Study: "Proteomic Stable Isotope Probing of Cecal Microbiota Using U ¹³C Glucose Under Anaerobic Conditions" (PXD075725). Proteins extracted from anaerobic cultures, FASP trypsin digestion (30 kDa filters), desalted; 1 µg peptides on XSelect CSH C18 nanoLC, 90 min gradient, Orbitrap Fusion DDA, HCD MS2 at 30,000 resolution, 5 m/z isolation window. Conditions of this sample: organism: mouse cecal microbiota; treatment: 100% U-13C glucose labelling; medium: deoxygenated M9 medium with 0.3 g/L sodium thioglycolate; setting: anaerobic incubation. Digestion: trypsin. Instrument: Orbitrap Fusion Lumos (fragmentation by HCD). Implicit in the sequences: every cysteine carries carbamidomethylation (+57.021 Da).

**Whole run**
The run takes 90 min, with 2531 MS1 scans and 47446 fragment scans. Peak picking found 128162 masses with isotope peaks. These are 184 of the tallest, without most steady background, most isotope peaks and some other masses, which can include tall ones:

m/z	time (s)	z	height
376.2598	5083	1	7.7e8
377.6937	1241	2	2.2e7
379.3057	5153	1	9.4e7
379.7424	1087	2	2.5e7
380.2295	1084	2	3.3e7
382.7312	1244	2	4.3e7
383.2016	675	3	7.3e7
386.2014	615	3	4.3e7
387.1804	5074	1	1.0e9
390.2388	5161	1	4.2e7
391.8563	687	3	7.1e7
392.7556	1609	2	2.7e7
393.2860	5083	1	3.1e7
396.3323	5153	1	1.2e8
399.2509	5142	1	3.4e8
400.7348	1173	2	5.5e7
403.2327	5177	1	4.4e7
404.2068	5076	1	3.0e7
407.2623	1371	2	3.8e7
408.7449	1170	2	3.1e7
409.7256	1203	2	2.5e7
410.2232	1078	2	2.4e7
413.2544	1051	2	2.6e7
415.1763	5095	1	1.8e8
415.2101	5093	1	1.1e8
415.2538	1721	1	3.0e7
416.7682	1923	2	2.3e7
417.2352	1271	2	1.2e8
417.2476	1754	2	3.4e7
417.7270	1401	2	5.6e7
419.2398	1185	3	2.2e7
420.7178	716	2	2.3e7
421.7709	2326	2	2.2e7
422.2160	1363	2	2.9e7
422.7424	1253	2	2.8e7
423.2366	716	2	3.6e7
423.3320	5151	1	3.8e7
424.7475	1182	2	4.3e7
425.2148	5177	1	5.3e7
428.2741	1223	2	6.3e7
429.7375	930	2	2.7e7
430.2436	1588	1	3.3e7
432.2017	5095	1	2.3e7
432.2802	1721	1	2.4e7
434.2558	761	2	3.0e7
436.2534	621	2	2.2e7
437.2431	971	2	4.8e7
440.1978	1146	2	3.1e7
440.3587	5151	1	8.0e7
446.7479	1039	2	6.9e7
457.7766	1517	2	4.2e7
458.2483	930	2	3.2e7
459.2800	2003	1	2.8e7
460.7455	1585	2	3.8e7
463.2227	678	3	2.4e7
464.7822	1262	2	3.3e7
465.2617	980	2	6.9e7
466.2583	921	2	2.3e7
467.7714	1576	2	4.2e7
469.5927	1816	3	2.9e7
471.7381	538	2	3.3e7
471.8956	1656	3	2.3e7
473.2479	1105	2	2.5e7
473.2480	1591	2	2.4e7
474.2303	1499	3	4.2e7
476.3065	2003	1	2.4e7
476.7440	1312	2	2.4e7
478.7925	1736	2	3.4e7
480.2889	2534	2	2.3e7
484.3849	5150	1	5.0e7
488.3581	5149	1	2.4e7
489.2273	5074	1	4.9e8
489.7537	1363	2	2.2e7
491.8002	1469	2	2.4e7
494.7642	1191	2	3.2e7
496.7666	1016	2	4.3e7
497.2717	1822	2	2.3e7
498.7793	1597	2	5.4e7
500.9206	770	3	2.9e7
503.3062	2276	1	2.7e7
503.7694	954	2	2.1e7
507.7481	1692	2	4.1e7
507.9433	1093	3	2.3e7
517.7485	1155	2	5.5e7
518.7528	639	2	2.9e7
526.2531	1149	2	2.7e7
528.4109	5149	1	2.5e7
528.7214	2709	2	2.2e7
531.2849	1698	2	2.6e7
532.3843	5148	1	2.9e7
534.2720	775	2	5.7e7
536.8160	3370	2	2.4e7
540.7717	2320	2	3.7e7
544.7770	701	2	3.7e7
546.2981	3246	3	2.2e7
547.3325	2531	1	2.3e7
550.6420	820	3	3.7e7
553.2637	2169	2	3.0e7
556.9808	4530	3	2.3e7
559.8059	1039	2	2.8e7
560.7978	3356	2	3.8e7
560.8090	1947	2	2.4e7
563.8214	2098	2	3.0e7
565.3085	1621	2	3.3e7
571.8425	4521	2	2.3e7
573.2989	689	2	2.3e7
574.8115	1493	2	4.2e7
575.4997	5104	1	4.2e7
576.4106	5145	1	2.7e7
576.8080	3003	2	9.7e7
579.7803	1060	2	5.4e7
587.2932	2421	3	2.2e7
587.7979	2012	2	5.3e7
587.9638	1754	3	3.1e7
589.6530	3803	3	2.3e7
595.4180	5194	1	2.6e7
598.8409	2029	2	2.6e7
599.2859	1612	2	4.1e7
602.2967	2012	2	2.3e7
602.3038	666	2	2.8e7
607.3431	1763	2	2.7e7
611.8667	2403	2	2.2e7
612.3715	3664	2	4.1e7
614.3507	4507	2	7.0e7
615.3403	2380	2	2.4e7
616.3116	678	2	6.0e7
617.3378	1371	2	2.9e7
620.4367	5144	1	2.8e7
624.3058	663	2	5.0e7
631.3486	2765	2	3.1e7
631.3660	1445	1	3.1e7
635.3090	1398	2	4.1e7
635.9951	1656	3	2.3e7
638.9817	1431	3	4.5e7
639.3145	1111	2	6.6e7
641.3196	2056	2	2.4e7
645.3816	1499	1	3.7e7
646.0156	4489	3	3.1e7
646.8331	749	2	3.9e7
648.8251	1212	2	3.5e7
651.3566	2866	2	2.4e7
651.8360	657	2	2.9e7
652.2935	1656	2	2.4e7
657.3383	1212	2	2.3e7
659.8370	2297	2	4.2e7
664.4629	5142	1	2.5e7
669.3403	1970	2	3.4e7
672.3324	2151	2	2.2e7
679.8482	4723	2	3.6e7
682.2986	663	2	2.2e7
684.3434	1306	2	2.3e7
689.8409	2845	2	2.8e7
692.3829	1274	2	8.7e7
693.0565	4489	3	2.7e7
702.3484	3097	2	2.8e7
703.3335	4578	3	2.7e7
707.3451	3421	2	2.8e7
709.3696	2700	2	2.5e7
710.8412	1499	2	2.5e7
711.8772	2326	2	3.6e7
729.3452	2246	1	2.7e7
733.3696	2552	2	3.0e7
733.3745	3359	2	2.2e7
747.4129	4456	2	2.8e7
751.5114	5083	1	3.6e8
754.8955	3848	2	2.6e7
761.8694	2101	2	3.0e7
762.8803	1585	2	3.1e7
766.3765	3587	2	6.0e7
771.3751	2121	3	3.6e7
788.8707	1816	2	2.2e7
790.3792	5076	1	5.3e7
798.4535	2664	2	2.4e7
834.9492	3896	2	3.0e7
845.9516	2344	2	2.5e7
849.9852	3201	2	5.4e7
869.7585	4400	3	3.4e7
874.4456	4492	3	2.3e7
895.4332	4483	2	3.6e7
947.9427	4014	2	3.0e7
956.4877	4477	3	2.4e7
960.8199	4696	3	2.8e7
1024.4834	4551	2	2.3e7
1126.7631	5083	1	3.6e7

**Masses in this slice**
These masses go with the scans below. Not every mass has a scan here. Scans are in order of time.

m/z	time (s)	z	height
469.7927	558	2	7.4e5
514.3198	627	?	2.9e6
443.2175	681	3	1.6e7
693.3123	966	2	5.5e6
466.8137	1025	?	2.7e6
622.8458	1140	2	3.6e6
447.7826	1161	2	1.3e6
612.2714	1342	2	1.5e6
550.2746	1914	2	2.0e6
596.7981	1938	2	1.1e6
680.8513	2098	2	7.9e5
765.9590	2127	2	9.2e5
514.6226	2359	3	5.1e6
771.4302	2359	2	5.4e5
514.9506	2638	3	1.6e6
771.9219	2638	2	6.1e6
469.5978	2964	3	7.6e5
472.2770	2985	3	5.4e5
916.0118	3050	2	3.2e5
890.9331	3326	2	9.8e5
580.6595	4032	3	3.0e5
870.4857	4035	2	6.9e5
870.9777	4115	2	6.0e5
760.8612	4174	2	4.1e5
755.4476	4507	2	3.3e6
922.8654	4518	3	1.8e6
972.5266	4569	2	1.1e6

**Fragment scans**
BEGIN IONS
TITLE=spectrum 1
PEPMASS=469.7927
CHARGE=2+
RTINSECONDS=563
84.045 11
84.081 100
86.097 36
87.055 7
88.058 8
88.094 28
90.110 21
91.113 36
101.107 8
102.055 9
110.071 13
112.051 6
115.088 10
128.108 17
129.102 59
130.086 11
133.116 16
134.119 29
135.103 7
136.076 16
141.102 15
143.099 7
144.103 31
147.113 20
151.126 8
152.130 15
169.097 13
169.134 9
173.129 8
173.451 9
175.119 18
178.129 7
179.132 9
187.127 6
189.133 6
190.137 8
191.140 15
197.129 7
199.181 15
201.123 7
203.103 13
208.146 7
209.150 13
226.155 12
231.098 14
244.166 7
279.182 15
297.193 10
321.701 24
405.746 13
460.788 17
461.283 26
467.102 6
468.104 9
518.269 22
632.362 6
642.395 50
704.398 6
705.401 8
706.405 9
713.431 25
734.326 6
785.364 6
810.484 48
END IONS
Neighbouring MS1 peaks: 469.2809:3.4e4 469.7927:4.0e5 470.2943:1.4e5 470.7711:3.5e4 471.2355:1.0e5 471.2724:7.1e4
Fragment annotation:
- 175.119: y1 +R
- 642.395: y6
- 321.701: y6++
- 713.431: y7 +A
- 810.484: y8 +P
- 405.746: y8++
- 226.155: b2 +KP
- 297.193: b3 +A
- 208.146: b2-H2O
- 279.182: b3-H2O
- 101.107: a1
- 460.788: prec-H2O++
- 461.283: prec-NH3++
- 84.081: K-NH3 immonium
- 86.097: L/I immonium
Rank 1: KPAPITGVR [high]

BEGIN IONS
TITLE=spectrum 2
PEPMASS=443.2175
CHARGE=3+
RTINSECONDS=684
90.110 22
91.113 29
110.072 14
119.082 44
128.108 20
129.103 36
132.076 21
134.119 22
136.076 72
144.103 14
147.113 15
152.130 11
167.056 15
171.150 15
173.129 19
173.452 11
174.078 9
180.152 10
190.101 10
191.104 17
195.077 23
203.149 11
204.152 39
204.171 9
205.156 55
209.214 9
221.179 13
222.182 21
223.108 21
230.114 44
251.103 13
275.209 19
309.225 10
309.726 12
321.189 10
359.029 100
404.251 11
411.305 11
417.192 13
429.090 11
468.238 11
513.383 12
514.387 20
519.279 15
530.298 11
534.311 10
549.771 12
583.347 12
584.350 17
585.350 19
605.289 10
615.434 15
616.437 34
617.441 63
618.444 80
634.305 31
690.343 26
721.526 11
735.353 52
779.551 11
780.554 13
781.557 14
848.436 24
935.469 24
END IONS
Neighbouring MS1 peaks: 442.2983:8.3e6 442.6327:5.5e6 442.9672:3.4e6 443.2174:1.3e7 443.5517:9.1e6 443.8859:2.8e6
Fragment annotation: none made
Rank 1: no confident match

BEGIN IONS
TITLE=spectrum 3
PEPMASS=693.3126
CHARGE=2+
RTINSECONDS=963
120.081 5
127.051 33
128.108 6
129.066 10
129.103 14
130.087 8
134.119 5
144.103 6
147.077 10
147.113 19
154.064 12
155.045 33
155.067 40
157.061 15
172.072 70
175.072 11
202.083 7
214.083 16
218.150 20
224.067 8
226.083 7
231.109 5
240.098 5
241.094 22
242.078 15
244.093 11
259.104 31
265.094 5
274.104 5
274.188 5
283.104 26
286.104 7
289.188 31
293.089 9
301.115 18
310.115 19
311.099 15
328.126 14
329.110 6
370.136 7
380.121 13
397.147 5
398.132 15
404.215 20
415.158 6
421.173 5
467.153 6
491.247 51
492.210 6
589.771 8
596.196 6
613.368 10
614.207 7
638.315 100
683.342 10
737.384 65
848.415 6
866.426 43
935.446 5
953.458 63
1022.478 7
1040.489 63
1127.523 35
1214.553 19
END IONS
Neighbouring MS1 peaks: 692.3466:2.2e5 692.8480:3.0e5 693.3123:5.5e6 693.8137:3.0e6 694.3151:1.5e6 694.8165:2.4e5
Fragment annotation:
- 147.113: y1 +K
- 218.150: y2 +A
- 289.188: y3 +A
- 404.215: y4 +D
- 491.247: y5 +S
- 638.315: y6 +F
- 737.384: y7 +V
- 866.426: y8 +E
- 953.458: y9 +S
- 1040.489: y10 +S
- 1127.523: y11 +S
- 1214.553: y12 +S
- 172.072: b2 +GN
- 259.104: b3 +S
- 129.103: y1-H2O
- 130.087: y1-NH3
- 848.415: y8-H2O
- 935.446: y9-H2O
- 1022.478: y10-H2O
- 154.064: b2-H2O
- 155.045: b2-NH3
- 241.094: b3-H2O
- 242.078: b3-NH3
- 328.126: b4-H2O
- 329.110: b4-NH3
- 415.158: b5-H2O
- 231.109: a3
- 147.077: internal SS-CO
- 157.061: internal SS-H2O
- 175.072: internal SS
- 202.083: internal NS
- 274.104: internal SDA
- 421.173: internal FSDA
- 120.081: F immonium
Rank 1: GNSSSSEVFSDAAK [very high]

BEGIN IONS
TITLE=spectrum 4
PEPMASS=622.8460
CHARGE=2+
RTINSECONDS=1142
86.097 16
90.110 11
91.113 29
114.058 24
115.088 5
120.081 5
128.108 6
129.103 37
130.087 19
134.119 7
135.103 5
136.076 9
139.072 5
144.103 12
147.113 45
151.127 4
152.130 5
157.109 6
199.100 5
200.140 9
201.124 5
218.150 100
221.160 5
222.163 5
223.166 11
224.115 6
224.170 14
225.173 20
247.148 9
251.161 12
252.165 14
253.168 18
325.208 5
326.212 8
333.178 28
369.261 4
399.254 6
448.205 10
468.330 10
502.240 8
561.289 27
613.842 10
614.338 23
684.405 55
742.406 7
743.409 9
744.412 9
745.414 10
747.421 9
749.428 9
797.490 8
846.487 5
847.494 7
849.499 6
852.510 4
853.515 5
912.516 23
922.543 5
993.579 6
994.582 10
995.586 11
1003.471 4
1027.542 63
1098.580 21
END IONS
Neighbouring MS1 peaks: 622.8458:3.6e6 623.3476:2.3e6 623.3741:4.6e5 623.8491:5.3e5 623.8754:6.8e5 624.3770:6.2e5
Fragment annotation:
- 147.113: y1 +K
- 218.150: y2 +A
- 333.178: y3 +D
- 448.205: y4 +D
- 561.289: y5 +I
- 369.261: b3 +RIV
- 468.330: b4 +V
- 684.405: b6 +TD
- 797.490: b7 +I
- 912.516: b8 +D
- 1027.542: b9 +D
- 1098.580: b10 +A
- 129.103: y1-H2O
- 130.087: y1-NH3
- 200.140: y2-H2O
- 201.124: y2-NH3
- 253.168: b2-NH3
- 613.842: prec-H2O++
- 614.338: prec-NH3++
- 86.097: L/I immonium
Rank 1: RIVVTDIDDAK [very high]

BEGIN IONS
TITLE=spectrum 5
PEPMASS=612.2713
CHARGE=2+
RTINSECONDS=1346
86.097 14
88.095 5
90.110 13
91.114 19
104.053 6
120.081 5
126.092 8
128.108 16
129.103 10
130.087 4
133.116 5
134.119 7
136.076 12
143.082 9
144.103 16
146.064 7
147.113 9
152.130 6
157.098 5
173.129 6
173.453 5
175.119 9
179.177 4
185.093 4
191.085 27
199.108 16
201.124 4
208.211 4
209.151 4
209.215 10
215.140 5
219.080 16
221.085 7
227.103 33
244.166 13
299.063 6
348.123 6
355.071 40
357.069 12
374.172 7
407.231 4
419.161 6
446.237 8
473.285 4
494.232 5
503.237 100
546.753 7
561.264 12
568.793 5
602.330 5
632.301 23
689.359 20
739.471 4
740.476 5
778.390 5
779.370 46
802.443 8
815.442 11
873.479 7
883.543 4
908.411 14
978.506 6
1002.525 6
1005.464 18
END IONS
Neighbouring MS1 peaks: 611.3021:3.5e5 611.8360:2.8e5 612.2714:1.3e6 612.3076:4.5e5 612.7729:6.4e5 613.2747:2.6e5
Fragment annotation:
- 175.119: y1 +R
- 446.237: y4 +EAA
- 561.264: y5 +D
- 632.301: y6 +A
- 779.370: y7 +F
- 908.411: y8 +E
- 1005.464: y9 +P
- 503.237: y9++
- 546.753: y10++ +S
- 219.080: b2 +MS
- 494.232: y9-H2O++
- 191.085: a2
- 374.172: internal PEF
- 104.053: M immonium
- 120.081: F immonium
Rank 1: MSPEFADEAAR [very high]

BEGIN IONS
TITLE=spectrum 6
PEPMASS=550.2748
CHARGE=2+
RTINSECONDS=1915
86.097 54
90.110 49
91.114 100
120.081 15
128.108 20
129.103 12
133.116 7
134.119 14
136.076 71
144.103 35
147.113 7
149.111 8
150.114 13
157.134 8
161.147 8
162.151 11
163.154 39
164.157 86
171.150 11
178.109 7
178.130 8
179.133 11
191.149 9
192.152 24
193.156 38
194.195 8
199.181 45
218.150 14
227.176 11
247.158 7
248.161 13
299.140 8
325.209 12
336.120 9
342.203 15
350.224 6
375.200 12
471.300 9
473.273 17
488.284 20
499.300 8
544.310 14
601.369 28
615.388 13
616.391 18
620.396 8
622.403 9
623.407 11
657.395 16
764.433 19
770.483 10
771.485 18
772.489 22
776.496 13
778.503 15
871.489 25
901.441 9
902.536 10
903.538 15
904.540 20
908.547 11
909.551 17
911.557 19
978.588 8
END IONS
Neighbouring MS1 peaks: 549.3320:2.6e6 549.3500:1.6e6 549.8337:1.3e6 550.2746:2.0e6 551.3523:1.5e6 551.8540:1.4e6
Fragment annotation:
- 147.113: y1 +K
- 375.200: y4 +NGG
- 488.284: y5 +L
- 601.369: y6 +L
- 764.433: y7 +Y
- 336.120: b3 +GDY
- 129.103: y1-H2O
- 86.097: L/I immonium
- 136.076: Y immonium
Rank 1: GDYYLLNGGK [very high]

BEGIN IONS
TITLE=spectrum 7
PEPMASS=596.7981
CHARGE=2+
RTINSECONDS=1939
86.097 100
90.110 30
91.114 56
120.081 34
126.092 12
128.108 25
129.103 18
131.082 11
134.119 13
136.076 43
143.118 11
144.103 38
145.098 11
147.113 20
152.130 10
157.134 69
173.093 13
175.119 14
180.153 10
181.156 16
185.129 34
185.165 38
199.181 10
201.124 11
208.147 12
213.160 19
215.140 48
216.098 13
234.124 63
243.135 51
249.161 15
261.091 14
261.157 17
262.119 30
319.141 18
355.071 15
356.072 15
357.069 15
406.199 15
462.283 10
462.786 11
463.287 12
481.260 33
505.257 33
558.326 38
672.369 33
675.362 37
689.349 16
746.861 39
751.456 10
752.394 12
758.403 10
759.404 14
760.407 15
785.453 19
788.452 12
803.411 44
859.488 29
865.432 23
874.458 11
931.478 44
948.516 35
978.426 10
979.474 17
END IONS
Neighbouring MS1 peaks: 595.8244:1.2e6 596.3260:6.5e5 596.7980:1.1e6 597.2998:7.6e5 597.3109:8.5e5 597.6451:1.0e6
Fragment annotation:
- 175.119: y1 +R
- 505.257: y4 +GLC
- 675.362: y6 +GI
- 874.458: y8 +AQ
- 931.478: y9 +G
- 262.119: b2 +NF
- 319.141: b3 +G
- 234.124: a2
- 86.097: L/I immonium
- 120.081: F immonium
Rank 1: NFGAQGIGLCR [very high]

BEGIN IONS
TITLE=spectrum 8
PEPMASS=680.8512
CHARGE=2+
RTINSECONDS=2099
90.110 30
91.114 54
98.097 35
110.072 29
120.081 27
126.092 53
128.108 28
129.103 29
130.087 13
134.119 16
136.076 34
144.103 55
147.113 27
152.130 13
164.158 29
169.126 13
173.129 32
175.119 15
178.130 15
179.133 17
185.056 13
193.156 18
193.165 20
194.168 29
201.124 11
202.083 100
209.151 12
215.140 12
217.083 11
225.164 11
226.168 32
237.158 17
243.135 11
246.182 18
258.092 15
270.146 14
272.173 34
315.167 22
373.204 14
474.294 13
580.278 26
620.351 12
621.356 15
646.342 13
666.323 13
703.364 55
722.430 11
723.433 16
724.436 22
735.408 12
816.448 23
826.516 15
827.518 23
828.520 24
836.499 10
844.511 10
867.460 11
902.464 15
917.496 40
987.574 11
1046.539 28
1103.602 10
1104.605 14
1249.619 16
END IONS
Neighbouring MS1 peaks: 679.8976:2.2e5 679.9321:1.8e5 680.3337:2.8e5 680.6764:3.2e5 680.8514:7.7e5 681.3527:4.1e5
Fragment annotation:
- 147.113: y1 +K
- 246.182: y2 +V
- 474.294: y4 +VE
- 646.342: y6 +GD
- 703.364: y7 +G
- 816.448: y8 +L
- 917.496: y9 +T
- 1046.539: y10 +E
- 202.083: b2 +SN
- 315.167: b3 +I
- 129.103: y1-H2O
- 130.087: y1-NH3
- 185.056: b2-NH3
Rank 1: SNIETLGGDVEVK [very high]

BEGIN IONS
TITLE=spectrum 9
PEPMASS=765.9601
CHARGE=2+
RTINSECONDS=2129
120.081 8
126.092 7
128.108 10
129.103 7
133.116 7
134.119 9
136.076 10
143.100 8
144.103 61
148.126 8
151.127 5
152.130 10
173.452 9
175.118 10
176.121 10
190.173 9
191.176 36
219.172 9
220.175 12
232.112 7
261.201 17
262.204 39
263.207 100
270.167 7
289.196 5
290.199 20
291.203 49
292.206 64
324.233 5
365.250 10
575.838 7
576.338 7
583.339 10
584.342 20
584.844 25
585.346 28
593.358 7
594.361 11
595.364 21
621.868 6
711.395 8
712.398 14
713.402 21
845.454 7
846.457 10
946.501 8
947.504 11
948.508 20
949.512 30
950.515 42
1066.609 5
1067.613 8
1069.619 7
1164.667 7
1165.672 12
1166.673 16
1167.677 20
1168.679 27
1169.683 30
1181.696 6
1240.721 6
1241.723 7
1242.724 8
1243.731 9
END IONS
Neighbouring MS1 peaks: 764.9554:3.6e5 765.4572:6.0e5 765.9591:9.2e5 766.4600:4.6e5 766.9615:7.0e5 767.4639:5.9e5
Fragment annotation: none made
Rank 1: none found

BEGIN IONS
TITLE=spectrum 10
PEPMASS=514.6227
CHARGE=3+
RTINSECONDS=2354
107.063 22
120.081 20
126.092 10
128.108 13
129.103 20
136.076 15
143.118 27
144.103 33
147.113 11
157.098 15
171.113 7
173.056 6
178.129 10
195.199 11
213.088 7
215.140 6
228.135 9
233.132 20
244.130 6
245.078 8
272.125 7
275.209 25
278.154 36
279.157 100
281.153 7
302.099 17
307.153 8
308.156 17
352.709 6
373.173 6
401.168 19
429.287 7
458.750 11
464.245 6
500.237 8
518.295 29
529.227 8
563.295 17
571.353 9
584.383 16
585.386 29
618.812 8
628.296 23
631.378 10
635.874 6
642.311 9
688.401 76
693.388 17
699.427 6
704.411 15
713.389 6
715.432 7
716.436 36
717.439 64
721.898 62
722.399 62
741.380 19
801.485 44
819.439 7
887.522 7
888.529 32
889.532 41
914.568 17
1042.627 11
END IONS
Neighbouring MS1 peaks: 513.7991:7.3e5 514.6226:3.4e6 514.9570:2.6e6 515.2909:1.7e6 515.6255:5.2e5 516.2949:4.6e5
Fragment annotation:
- 147.113: y1 +K
- 275.209: y2 +K
- 518.295: y5 +GAD
- 631.378: y6 +L
- 688.401: y7 +G
- 801.485: y8 +L
- 914.568: y9 +I
- 1042.627: y10 +Q
- 571.353: y11++ +V
- 635.874: y12++ +E
- 693.388: y13++ +D
- 721.898: y14++ +G
- 157.098: b2 +VG
- 272.125: b3 +D
- 401.168: b4 +E
- 500.237: b5 +V
- 628.296: b6 +Q
- 741.380: b7 +I
- 713.389: y14-NH3++
- 129.103: a2
- 244.130: a3
- 373.173: a4
- 228.135: internal GLG
- 302.099: internal GDE
- 722.399: y14++ M+1
Rank 1: VGDEVQILGLGADKK [very high]

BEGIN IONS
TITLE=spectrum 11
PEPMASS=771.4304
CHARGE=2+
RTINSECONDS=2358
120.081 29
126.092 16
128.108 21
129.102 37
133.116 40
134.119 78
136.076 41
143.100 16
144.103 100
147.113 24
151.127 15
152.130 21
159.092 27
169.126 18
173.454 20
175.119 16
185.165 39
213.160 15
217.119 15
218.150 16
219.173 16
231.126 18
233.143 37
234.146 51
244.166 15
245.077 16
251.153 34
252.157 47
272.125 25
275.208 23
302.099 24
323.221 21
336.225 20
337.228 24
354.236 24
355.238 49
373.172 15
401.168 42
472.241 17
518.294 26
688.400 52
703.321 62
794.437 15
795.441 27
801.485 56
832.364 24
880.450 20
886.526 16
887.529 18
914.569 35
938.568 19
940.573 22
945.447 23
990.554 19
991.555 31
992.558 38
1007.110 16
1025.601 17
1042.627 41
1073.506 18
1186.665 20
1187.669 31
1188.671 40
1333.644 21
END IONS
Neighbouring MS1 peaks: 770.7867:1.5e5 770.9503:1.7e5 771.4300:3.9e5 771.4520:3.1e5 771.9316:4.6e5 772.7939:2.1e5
The same neutral mass as scan 10, in a different charge state and at about the same time. Recurring here: that scan's b4, y1, y2, y5, y7, y8, y9 and y10.
Fragment annotation:
- 147.113: y1 +K
- 275.208: y2 +K
- 518.294: y5 +GAD
- 688.400: y7 +GL
- 801.485: y8 +L
- 914.569: y9 +I
- 1042.627: y10 +Q
- 272.125: b3 +VGD
- 401.168: b4 +E
- 1025.601: y10-NH3
- 129.102: a2
- 373.172: a4
- 302.099: internal GDE
Rank 1: VGDEVQILGLGADKK [very high]

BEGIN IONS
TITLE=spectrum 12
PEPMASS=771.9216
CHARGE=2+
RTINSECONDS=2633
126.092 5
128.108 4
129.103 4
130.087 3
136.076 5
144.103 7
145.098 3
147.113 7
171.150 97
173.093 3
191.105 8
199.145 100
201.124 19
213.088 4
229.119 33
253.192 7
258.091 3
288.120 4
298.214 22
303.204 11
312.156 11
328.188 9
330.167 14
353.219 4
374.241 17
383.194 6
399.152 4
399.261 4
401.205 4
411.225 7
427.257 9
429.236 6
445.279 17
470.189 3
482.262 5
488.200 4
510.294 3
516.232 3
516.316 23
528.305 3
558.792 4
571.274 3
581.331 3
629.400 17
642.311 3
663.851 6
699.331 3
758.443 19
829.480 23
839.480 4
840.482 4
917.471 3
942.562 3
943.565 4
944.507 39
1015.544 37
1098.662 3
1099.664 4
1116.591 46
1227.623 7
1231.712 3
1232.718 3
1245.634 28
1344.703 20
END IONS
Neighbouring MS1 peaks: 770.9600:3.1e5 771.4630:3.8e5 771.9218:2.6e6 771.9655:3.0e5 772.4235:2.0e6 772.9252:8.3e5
Fragment annotation:
- 147.113: y1 +K
- 303.204: y3 +GV
- 374.241: y4 +A
- 445.279: y5 +A
- 516.316: y6 +A
- 629.400: y7 +I
- 758.443: y8 +E
- 829.480: y9 +A
- 944.507: y10 +D
- 1015.544: y11 +A
- 1116.591: y12 +T
- 1245.634: y13 +E
- 1344.703: y14 +V
- 199.145: b2 +VV
- 298.214: b3 +V
- 427.257: b4 +E
- 528.305: b5 +T
- 129.103: y1-H2O
- 130.087: y1-NH3
- 1227.623: y13-H2O
- 663.851: y14-H2O++
- 510.294: b5-H2O
- 581.331: b6-H2O
- 171.150: a2
- 399.261: a4
- 145.098: internal TA-CO
- 173.093: internal TA
- 201.124: internal VE-CO
- 229.119: internal VE
- 288.120: internal TAD
- 312.156: internal VET-H2O
- 328.188: internal VVE
- 330.167: internal VET
- 401.205: internal VETA
- 429.236: internal VVET
Rank 1: VVVETADAEIAAAGVK [very high]

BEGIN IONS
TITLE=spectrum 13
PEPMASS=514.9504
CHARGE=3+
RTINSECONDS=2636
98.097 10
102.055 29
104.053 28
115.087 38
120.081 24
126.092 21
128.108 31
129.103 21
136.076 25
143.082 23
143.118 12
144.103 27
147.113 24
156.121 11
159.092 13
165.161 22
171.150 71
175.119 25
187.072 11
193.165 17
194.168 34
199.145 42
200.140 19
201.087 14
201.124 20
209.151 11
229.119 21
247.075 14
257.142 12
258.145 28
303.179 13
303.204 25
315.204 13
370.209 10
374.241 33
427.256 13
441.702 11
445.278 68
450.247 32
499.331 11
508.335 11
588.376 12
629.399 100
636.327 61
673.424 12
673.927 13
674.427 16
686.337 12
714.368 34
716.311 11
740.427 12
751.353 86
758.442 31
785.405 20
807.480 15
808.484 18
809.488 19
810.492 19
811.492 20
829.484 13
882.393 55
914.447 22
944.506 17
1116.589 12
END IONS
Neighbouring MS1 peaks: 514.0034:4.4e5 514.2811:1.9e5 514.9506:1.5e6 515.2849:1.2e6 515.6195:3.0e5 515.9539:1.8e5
Same neutral mass as scan 12, in a different charge state and at about the same time. The peaks in common include that scan's y3, y4, y5, y7, y8, y9, y10 and y12.
Fragment annotation:
- 147.113: y1 +K
- 303.204: y3 +GV
- 374.241: y4 +A
- 445.278: y5 +A
- 629.399: y7 +IA
- 315.204: y7++
- 758.442: y8 +E
- 829.484: y9 +A
- 944.506: y10 +D
- 1116.589: y12 +TA
- 199.145: b2 +VV
- 427.256: b4 +VE
- 714.368: b7 +TAD
- 785.405: b8 +A
- 914.447: b9 +E
- 129.103: y1-H2O
- 740.427: y8-H2O
- 171.150: a2
- 102.055: E immonium
Rank 1: VVVETADAEIAAAGVK [very high]

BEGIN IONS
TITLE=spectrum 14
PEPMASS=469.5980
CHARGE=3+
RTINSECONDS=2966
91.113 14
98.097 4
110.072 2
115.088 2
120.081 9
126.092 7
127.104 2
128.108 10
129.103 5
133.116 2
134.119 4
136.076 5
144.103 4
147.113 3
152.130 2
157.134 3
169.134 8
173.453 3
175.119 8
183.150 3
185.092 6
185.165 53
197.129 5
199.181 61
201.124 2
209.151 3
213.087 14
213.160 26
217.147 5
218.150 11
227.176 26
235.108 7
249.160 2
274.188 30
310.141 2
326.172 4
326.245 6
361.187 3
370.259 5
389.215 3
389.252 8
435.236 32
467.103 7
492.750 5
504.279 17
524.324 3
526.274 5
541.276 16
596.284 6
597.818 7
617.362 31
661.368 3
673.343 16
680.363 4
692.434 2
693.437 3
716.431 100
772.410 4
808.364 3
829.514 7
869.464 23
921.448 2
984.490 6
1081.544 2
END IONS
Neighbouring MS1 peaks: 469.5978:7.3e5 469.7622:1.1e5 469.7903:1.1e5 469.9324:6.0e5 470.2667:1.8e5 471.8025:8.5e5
Fragment annotation:
- 175.119: y1 +R
- 274.188: y2 +V
- 389.215: y3 +D
- 526.274: y4 +H
- 673.343: y5 +F
- 772.410: y6 +V
- 869.464: y7 +P
- 435.236: y7++
- 984.490: y8 +D
- 492.750: y8++
- 1081.544: y9 +P
- 541.276: y9++
- 361.187: y9+++
- 597.818: y10++ +L
- 213.160: b2 +VI
- 326.245: b3 +L
- 617.362: b6-H2O
- 716.431: b7-H2O
- 185.165: a2
- 169.134: internal PV-CO
- 185.092: internal PD-CO
- 197.129: internal PV
- 199.181: internal IL-CO
- 213.087: internal PD
- 227.176: internal IL
- 310.141: internal PDP
- 326.172: internal LPD
- 596.284: internal PVFHD
- 110.072: H immonium
- 120.081: F immonium
Rank 1: VILPDPVFHDVR [very high]

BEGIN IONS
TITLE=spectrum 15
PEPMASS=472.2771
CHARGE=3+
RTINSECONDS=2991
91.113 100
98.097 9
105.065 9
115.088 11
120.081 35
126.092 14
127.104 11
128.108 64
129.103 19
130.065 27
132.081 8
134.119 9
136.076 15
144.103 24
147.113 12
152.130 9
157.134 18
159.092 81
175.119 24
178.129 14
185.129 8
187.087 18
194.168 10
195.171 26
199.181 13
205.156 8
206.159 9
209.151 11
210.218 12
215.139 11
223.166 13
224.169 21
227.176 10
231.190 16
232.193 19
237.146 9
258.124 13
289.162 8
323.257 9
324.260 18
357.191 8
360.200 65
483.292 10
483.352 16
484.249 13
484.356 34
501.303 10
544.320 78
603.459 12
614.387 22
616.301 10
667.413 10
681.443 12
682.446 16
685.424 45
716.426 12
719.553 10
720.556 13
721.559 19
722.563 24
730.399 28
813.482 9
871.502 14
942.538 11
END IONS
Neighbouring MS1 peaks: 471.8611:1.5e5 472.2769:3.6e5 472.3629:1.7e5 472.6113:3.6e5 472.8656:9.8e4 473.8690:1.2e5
Fragment annotation:
- 175.119: y1 +R
- 289.162: y2 +N
- 360.200: y3 +A
- 237.146: y4++ +I
- 544.320: y5 +A
- 730.399: y6 +W
- 501.303: b5
- 614.387: b6 +L
- 685.424: b7 +A
- 871.502: b8 +W
- 942.538: b9 +A
- 357.191: y6-NH3++
- 483.292: b5-H2O
- 667.413: b7-H2O
- 159.092: W immonium
Rank 1: KGTLTLAWAIANR [very high]

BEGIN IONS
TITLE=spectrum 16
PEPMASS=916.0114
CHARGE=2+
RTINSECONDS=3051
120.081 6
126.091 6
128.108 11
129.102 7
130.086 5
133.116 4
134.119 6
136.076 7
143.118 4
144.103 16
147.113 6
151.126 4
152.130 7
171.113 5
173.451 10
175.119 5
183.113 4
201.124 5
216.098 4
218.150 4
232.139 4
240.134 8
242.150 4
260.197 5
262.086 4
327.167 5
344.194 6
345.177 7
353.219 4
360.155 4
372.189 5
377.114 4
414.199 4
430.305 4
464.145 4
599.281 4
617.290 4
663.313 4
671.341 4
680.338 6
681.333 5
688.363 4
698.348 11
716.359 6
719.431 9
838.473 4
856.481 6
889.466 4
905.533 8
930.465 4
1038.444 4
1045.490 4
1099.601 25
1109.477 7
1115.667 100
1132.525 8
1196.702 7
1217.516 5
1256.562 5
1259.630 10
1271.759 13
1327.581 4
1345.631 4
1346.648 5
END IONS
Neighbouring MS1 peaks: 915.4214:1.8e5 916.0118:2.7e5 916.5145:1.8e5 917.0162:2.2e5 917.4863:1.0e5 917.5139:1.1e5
Fragment annotation:
- 147.113: y1 +K
- 260.197: y2 +I
- 430.305: y4 +AV
- 719.431: y7 +STT
- 905.533: y9 +SV
- 1115.667: y11 +PI
- 1271.759: y13 +GV
- 345.177: b4
- 617.290: b7 +SQG
- 716.359: b8 +V
- 129.102: y1-H2O
- 130.086: y1-NH3
- 240.134: b3-H2O
- 327.167: b4-H2O
- 414.199: b5-H2O
- 599.281: b7-H2O
- 698.348: b8-H2O
- 688.363: a8
- 143.118: internal AV-CO
- 171.113: internal AV
- 183.113: internal SL-H2O
- 201.124: internal SL
- 216.098: internal SQ
- 360.155: internal SSQG
- 372.189: internal SQGV
Rank 1: GSLSSQGVPISVSTTAVIK [very high]

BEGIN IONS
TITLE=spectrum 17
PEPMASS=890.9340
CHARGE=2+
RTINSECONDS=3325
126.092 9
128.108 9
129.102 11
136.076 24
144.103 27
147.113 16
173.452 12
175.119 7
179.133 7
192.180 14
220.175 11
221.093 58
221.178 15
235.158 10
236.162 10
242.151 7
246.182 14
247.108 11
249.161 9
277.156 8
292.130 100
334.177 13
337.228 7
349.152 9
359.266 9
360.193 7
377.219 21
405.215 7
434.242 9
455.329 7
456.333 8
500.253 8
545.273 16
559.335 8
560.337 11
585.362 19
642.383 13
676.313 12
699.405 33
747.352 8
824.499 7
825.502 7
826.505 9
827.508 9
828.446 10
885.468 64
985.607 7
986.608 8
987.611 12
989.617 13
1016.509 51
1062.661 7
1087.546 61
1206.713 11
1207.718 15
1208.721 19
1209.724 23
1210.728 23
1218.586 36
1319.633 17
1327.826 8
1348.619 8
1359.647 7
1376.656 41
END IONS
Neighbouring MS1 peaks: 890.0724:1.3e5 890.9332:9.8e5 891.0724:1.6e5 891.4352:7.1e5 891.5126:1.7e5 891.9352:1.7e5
Fragment annotation:
- 147.113: y1 +K
- 246.182: y2 +V
- 359.266: y3 +L
- 585.362: y5 +PE
- 642.383: y6 +G
- 699.405: y7 +G
- 828.446: y8 +E
- 885.468: y9 +G
- 1016.509: y10 +M
- 1087.546: y11 +A
- 1218.586: y12 +M
- 1319.633: y13 +T
- 1376.656: y14 +G
- 221.093: b2 +YG
- 292.130: b3 +A
- 405.215: b4 +L
- 129.102: y1-H2O
- 545.273: b6-H2O
- 676.313: b7-H2O
- 747.352: b8-H2O
- 377.219: a4
- 242.151: internal GAL
- 136.076: Y immonium
Rank 1: YGALGTMAMGEGGPELVK [very high]

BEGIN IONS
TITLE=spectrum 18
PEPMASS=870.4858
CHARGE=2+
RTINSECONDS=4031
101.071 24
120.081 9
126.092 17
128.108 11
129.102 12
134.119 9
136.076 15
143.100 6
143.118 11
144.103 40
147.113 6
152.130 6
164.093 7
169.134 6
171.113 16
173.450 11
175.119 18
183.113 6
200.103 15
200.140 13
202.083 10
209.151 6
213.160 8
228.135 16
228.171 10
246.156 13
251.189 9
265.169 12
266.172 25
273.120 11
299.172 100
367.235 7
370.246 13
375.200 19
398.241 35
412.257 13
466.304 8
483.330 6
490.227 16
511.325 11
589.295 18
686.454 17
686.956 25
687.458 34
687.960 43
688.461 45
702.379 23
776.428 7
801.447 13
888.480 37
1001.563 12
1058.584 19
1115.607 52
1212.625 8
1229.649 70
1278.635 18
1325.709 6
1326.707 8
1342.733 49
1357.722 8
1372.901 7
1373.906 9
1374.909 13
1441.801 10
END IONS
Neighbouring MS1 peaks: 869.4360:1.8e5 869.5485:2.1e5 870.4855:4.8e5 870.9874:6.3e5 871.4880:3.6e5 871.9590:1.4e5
Fragment annotation:
- 175.119: y1 +R
- 246.156: y2 +A
- 375.200: y3 +E
- 490.227: y4 +D
- 589.295: y5 +V
- 702.379: y6 +I
- 801.447: y7 +V
- 888.480: y8 +S
- 1001.563: y9 +L
- 1058.584: y10 +G
- 1115.607: y11 +G
- 1229.649: y12 +N
- 1342.733: y13 +L
- 1441.801: y14 +V
- 171.113: b2 +VA
- 299.172: b3 +Q
- 398.241: b4 +V
- 511.325: b5 +L
- 1212.625: y12-NH3
- 1325.709: y13-NH3
- 776.428: y15-H2O++
- 143.118: a2
- 370.246: a4
- 483.330: a5
- 200.103: internal AQ
- 200.140: internal QV-CO
- 213.160: internal VL
- 228.135: internal QV
- 412.257: internal AQVL
- 101.071: Q immonium
- 1326.707: y13-NH3 M+1
Rank 1: VAQVLNGGLSVIVDEAR [very high]

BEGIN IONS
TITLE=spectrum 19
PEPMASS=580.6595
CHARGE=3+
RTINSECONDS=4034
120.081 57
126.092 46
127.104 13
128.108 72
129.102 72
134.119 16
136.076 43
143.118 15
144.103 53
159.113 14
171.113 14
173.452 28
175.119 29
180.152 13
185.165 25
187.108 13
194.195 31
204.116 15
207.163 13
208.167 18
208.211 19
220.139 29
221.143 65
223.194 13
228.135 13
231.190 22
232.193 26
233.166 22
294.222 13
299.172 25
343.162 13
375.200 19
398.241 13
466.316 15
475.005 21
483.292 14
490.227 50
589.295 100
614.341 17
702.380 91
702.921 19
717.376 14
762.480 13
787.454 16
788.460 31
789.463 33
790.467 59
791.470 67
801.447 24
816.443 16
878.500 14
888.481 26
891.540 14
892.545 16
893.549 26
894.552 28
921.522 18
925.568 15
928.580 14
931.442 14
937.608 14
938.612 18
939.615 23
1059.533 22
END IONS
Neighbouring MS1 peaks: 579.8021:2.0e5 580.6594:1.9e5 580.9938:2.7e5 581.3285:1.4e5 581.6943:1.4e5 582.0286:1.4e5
The same neutral mass as scan 18, in a different charge state and at about the same time. Shared peaks include scan 18's b4, y1, y3, y4, y5, y6, y7 and y8.
Fragment annotation:
- 175.119: y1 +R
- 375.200: y3 +EA
- 490.227: y4 +D
- 589.295: y5 +V
- 702.380: y6 +I
- 801.447: y7 +V
- 888.481: y8 +S
- 171.113: b2 +VA
- 299.172: b3 +Q
- 398.241: b4 +V
- 921.522: b10-H2O
- 143.118: a2
- 228.135: internal GGL
Rank 1: VAQVLNGGLSVIVDEAR [very high]

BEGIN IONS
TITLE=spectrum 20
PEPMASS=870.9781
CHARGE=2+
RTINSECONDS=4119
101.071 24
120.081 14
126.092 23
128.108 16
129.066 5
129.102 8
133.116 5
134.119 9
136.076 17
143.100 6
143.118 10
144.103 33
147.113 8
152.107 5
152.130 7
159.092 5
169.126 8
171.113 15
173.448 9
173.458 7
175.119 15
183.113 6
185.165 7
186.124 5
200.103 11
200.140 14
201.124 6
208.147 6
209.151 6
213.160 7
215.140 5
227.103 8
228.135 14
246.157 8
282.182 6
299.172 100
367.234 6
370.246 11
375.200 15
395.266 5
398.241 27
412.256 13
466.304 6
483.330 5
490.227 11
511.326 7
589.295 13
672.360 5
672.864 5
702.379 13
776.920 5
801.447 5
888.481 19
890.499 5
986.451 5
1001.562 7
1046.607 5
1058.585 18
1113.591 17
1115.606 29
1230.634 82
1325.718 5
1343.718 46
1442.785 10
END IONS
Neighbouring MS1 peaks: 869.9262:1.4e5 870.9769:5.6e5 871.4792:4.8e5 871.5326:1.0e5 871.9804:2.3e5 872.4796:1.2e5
Compared with scan 18, the neutral mass is about 0.98 Da heavier. The peaks in common include that scan's y4, y5, y6, y7, y8, y9, y10 and y11. Moved by the same mass: that scan's y12 to 1230.634, y13 to 1343.718, y14 to 1442.785.
Fragment annotation:
- 175.119: y1 +R
- 246.157: y2 +A
- 375.200: y3 +E
- 490.227: y4 +D
- 589.295: y5 +V
- 702.379: y6 +I
- 801.447: y7 +V
- 888.481: y8 +S
- 1001.562: y9 +L
- 1058.585: y10 +G
- 1115.606: y11 +G
- 1230.634: y12 +N[+0.9840]
- 1343.718: y13 +L
- 672.360: y13++
- 1442.785: y14 +V
- 171.113: b2 +VA
- 299.172: b3 +Q
- 398.241: b4 +V
- 511.326: b5 +L
- 1325.718: y13-H2O
- 776.920: y15-H2O++
- 143.118: a2
- 370.246: a4
- 483.330: a5
- 183.113: internal LS-H2O
- 185.165: internal VL-CO
- 200.103: internal AQ
- 200.140: internal QV-CO
- 201.124: internal LS
- 213.160: internal VL
- 228.135: internal QV
- 412.256: internal AQVL
- 101.071: Q immonium
- 672.864: y13++ M+1
Rank 1: VAQVLN[+0.9840]GGLSVIVDEAR [very high]

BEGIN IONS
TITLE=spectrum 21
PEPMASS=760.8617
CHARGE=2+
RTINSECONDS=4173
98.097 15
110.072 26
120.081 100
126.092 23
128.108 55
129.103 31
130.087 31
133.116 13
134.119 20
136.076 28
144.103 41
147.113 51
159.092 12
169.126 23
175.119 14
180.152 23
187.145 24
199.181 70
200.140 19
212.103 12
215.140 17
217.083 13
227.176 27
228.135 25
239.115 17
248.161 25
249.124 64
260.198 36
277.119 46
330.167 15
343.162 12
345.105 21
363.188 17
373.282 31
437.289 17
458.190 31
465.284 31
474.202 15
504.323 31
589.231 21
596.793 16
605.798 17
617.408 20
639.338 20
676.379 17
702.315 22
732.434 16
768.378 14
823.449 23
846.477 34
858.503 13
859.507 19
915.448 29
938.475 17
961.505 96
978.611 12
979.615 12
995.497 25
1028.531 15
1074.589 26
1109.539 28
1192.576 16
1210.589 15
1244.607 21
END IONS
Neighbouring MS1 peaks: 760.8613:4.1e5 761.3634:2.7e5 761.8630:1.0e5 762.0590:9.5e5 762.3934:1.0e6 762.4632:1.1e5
Fragment annotation:
- 147.113: y1 +K
- 248.161: y2 +T
- 363.188: y3 +D
- 639.338: y5 +YI
- 768.378: y6 +E
- 915.448: y7 +F
- 1028.531: y8 +L
- 1244.607: y10 +SE
- 277.119: b2 +FE
- 129.103: y1-H2O
- 130.087: y1-NH3
- 249.124: a2
- 330.167: internal SEL
- 120.081: F immonium
- 136.076: Y immonium
Rank 1: FESELFEYIDTK [very high]

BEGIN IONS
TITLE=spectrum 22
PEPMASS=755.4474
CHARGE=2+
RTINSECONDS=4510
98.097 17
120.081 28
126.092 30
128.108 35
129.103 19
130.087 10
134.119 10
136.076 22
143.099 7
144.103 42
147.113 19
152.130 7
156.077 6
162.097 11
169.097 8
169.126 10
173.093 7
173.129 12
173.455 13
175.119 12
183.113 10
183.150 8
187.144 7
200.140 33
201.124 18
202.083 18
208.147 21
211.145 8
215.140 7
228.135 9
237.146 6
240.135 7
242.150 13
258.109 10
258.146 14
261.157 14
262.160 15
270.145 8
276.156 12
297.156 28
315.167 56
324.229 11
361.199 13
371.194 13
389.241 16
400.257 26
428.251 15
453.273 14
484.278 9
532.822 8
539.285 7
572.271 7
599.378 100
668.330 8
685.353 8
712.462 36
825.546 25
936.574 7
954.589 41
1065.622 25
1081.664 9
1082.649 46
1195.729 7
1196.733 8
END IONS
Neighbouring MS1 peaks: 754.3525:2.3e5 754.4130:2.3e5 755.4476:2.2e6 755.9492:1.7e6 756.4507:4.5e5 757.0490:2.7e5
Fragment annotation:
- 147.113: y1 +K
- 276.156: y2 +E
- 389.241: y3 +L
- 599.378: y5 +PI
- 712.462: y6 +L
- 825.546: y7 +I
- 954.589: y8 +E
- 1082.649: y9 +Q
- 1195.729: y10 +I
- 201.124: b2 +IS
- 315.167: b3 +N
- 428.251: b4 +I
- 685.353: b6 +QE
- 129.103: y1-H2O
- 130.087: y1-NH3
- 258.146: y2-H2O
- 936.574: y8-H2O
- 1065.622: y9-NH3
- 532.822: y9-H2O++
- 183.113: b2-H2O
- 297.156: b3-H2O
- 539.285: b5-NH3
- 668.330: b6-NH3
- 173.129: a2
- 400.257: a4
- 183.150: internal LP-CO
- 200.140: internal NI-CO
- 202.083: internal SN
- 211.145: internal LP
- 228.135: internal NI
- 242.150: internal IQ
- 258.109: internal QE
- 324.229: internal ILP
- 371.194: internal IQE
- 453.273: internal EILP
- 484.278: internal IQEI
- 1196.733: y10 M+1
Rank 1: ISNIQEILPILEK [very high]

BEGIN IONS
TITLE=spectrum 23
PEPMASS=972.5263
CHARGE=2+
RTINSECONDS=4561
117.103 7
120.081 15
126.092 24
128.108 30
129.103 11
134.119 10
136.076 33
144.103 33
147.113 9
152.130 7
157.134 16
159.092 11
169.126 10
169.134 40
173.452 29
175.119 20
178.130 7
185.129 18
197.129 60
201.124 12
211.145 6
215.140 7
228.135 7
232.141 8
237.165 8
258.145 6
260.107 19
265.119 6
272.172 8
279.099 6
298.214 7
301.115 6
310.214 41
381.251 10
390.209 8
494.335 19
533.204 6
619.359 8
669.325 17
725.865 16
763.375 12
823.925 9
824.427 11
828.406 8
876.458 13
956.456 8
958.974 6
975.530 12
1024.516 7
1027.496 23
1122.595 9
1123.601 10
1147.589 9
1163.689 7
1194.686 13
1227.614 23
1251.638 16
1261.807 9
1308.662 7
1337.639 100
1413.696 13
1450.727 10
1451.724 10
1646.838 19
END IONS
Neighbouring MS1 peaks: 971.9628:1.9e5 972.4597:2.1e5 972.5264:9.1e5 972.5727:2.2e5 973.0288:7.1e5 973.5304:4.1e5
Fragment annotation:
- 175.119: y1 +R
- 619.359: y5
- 1024.516: y8 +EEF
- 1337.639: y11 +PSE
- 669.325: y11++
- 1450.727: y12 +L
- 725.865: y12++
- 1646.838: y14 +PV
- 823.925: y14++
- 185.129: b2 +AL
- 298.214: b3 +I
- 494.335: b5 +PV
- 157.134: a2
- 310.214: internal IPV
- 120.081: F immonium
- 136.076: Y immonium
- 824.427: y14++ M+1
- 1451.724: y12 M+1
Rank 1: ALIPVLPSEEEFPYAIR [high]

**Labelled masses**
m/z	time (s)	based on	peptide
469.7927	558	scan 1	KPAPITGVR
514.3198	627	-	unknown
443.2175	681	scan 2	unknown
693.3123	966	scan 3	GNSSSSEVFSDAAK
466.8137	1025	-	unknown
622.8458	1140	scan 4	RIVVTDIDDAK
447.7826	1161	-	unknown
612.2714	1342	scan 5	MSPEFADEAAR
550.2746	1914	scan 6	GDYYLLNGGK
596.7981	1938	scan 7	NFGAQGIGLCR
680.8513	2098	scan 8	SNIETLGGDVEVK
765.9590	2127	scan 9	unknown
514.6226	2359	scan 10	VGDEVQILGLGADKK
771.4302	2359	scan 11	VGDEVQILGLGADKK
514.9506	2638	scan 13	VVVETADAEIAAAGVK
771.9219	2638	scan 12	VVVETADAEIAAAGVK
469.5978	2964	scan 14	VILPDPVFHDVR
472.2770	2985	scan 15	KGTLTLAWAIANR
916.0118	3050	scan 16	GSLSSQGVPISVSTTAVIK
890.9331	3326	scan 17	YGALGTMAMGEGGPELVK
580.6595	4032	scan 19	VAQVLNGGLSVIVDEAR
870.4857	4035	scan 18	VAQVLNGGLSVIVDEAR
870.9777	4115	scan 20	VAQVLN[+0.9840]GGLSVIVDEAR
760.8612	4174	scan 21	FESELFEYIDTK
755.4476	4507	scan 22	ISNIQEILPILEK
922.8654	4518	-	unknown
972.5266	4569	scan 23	ALIPVLPSEEEFPYAIR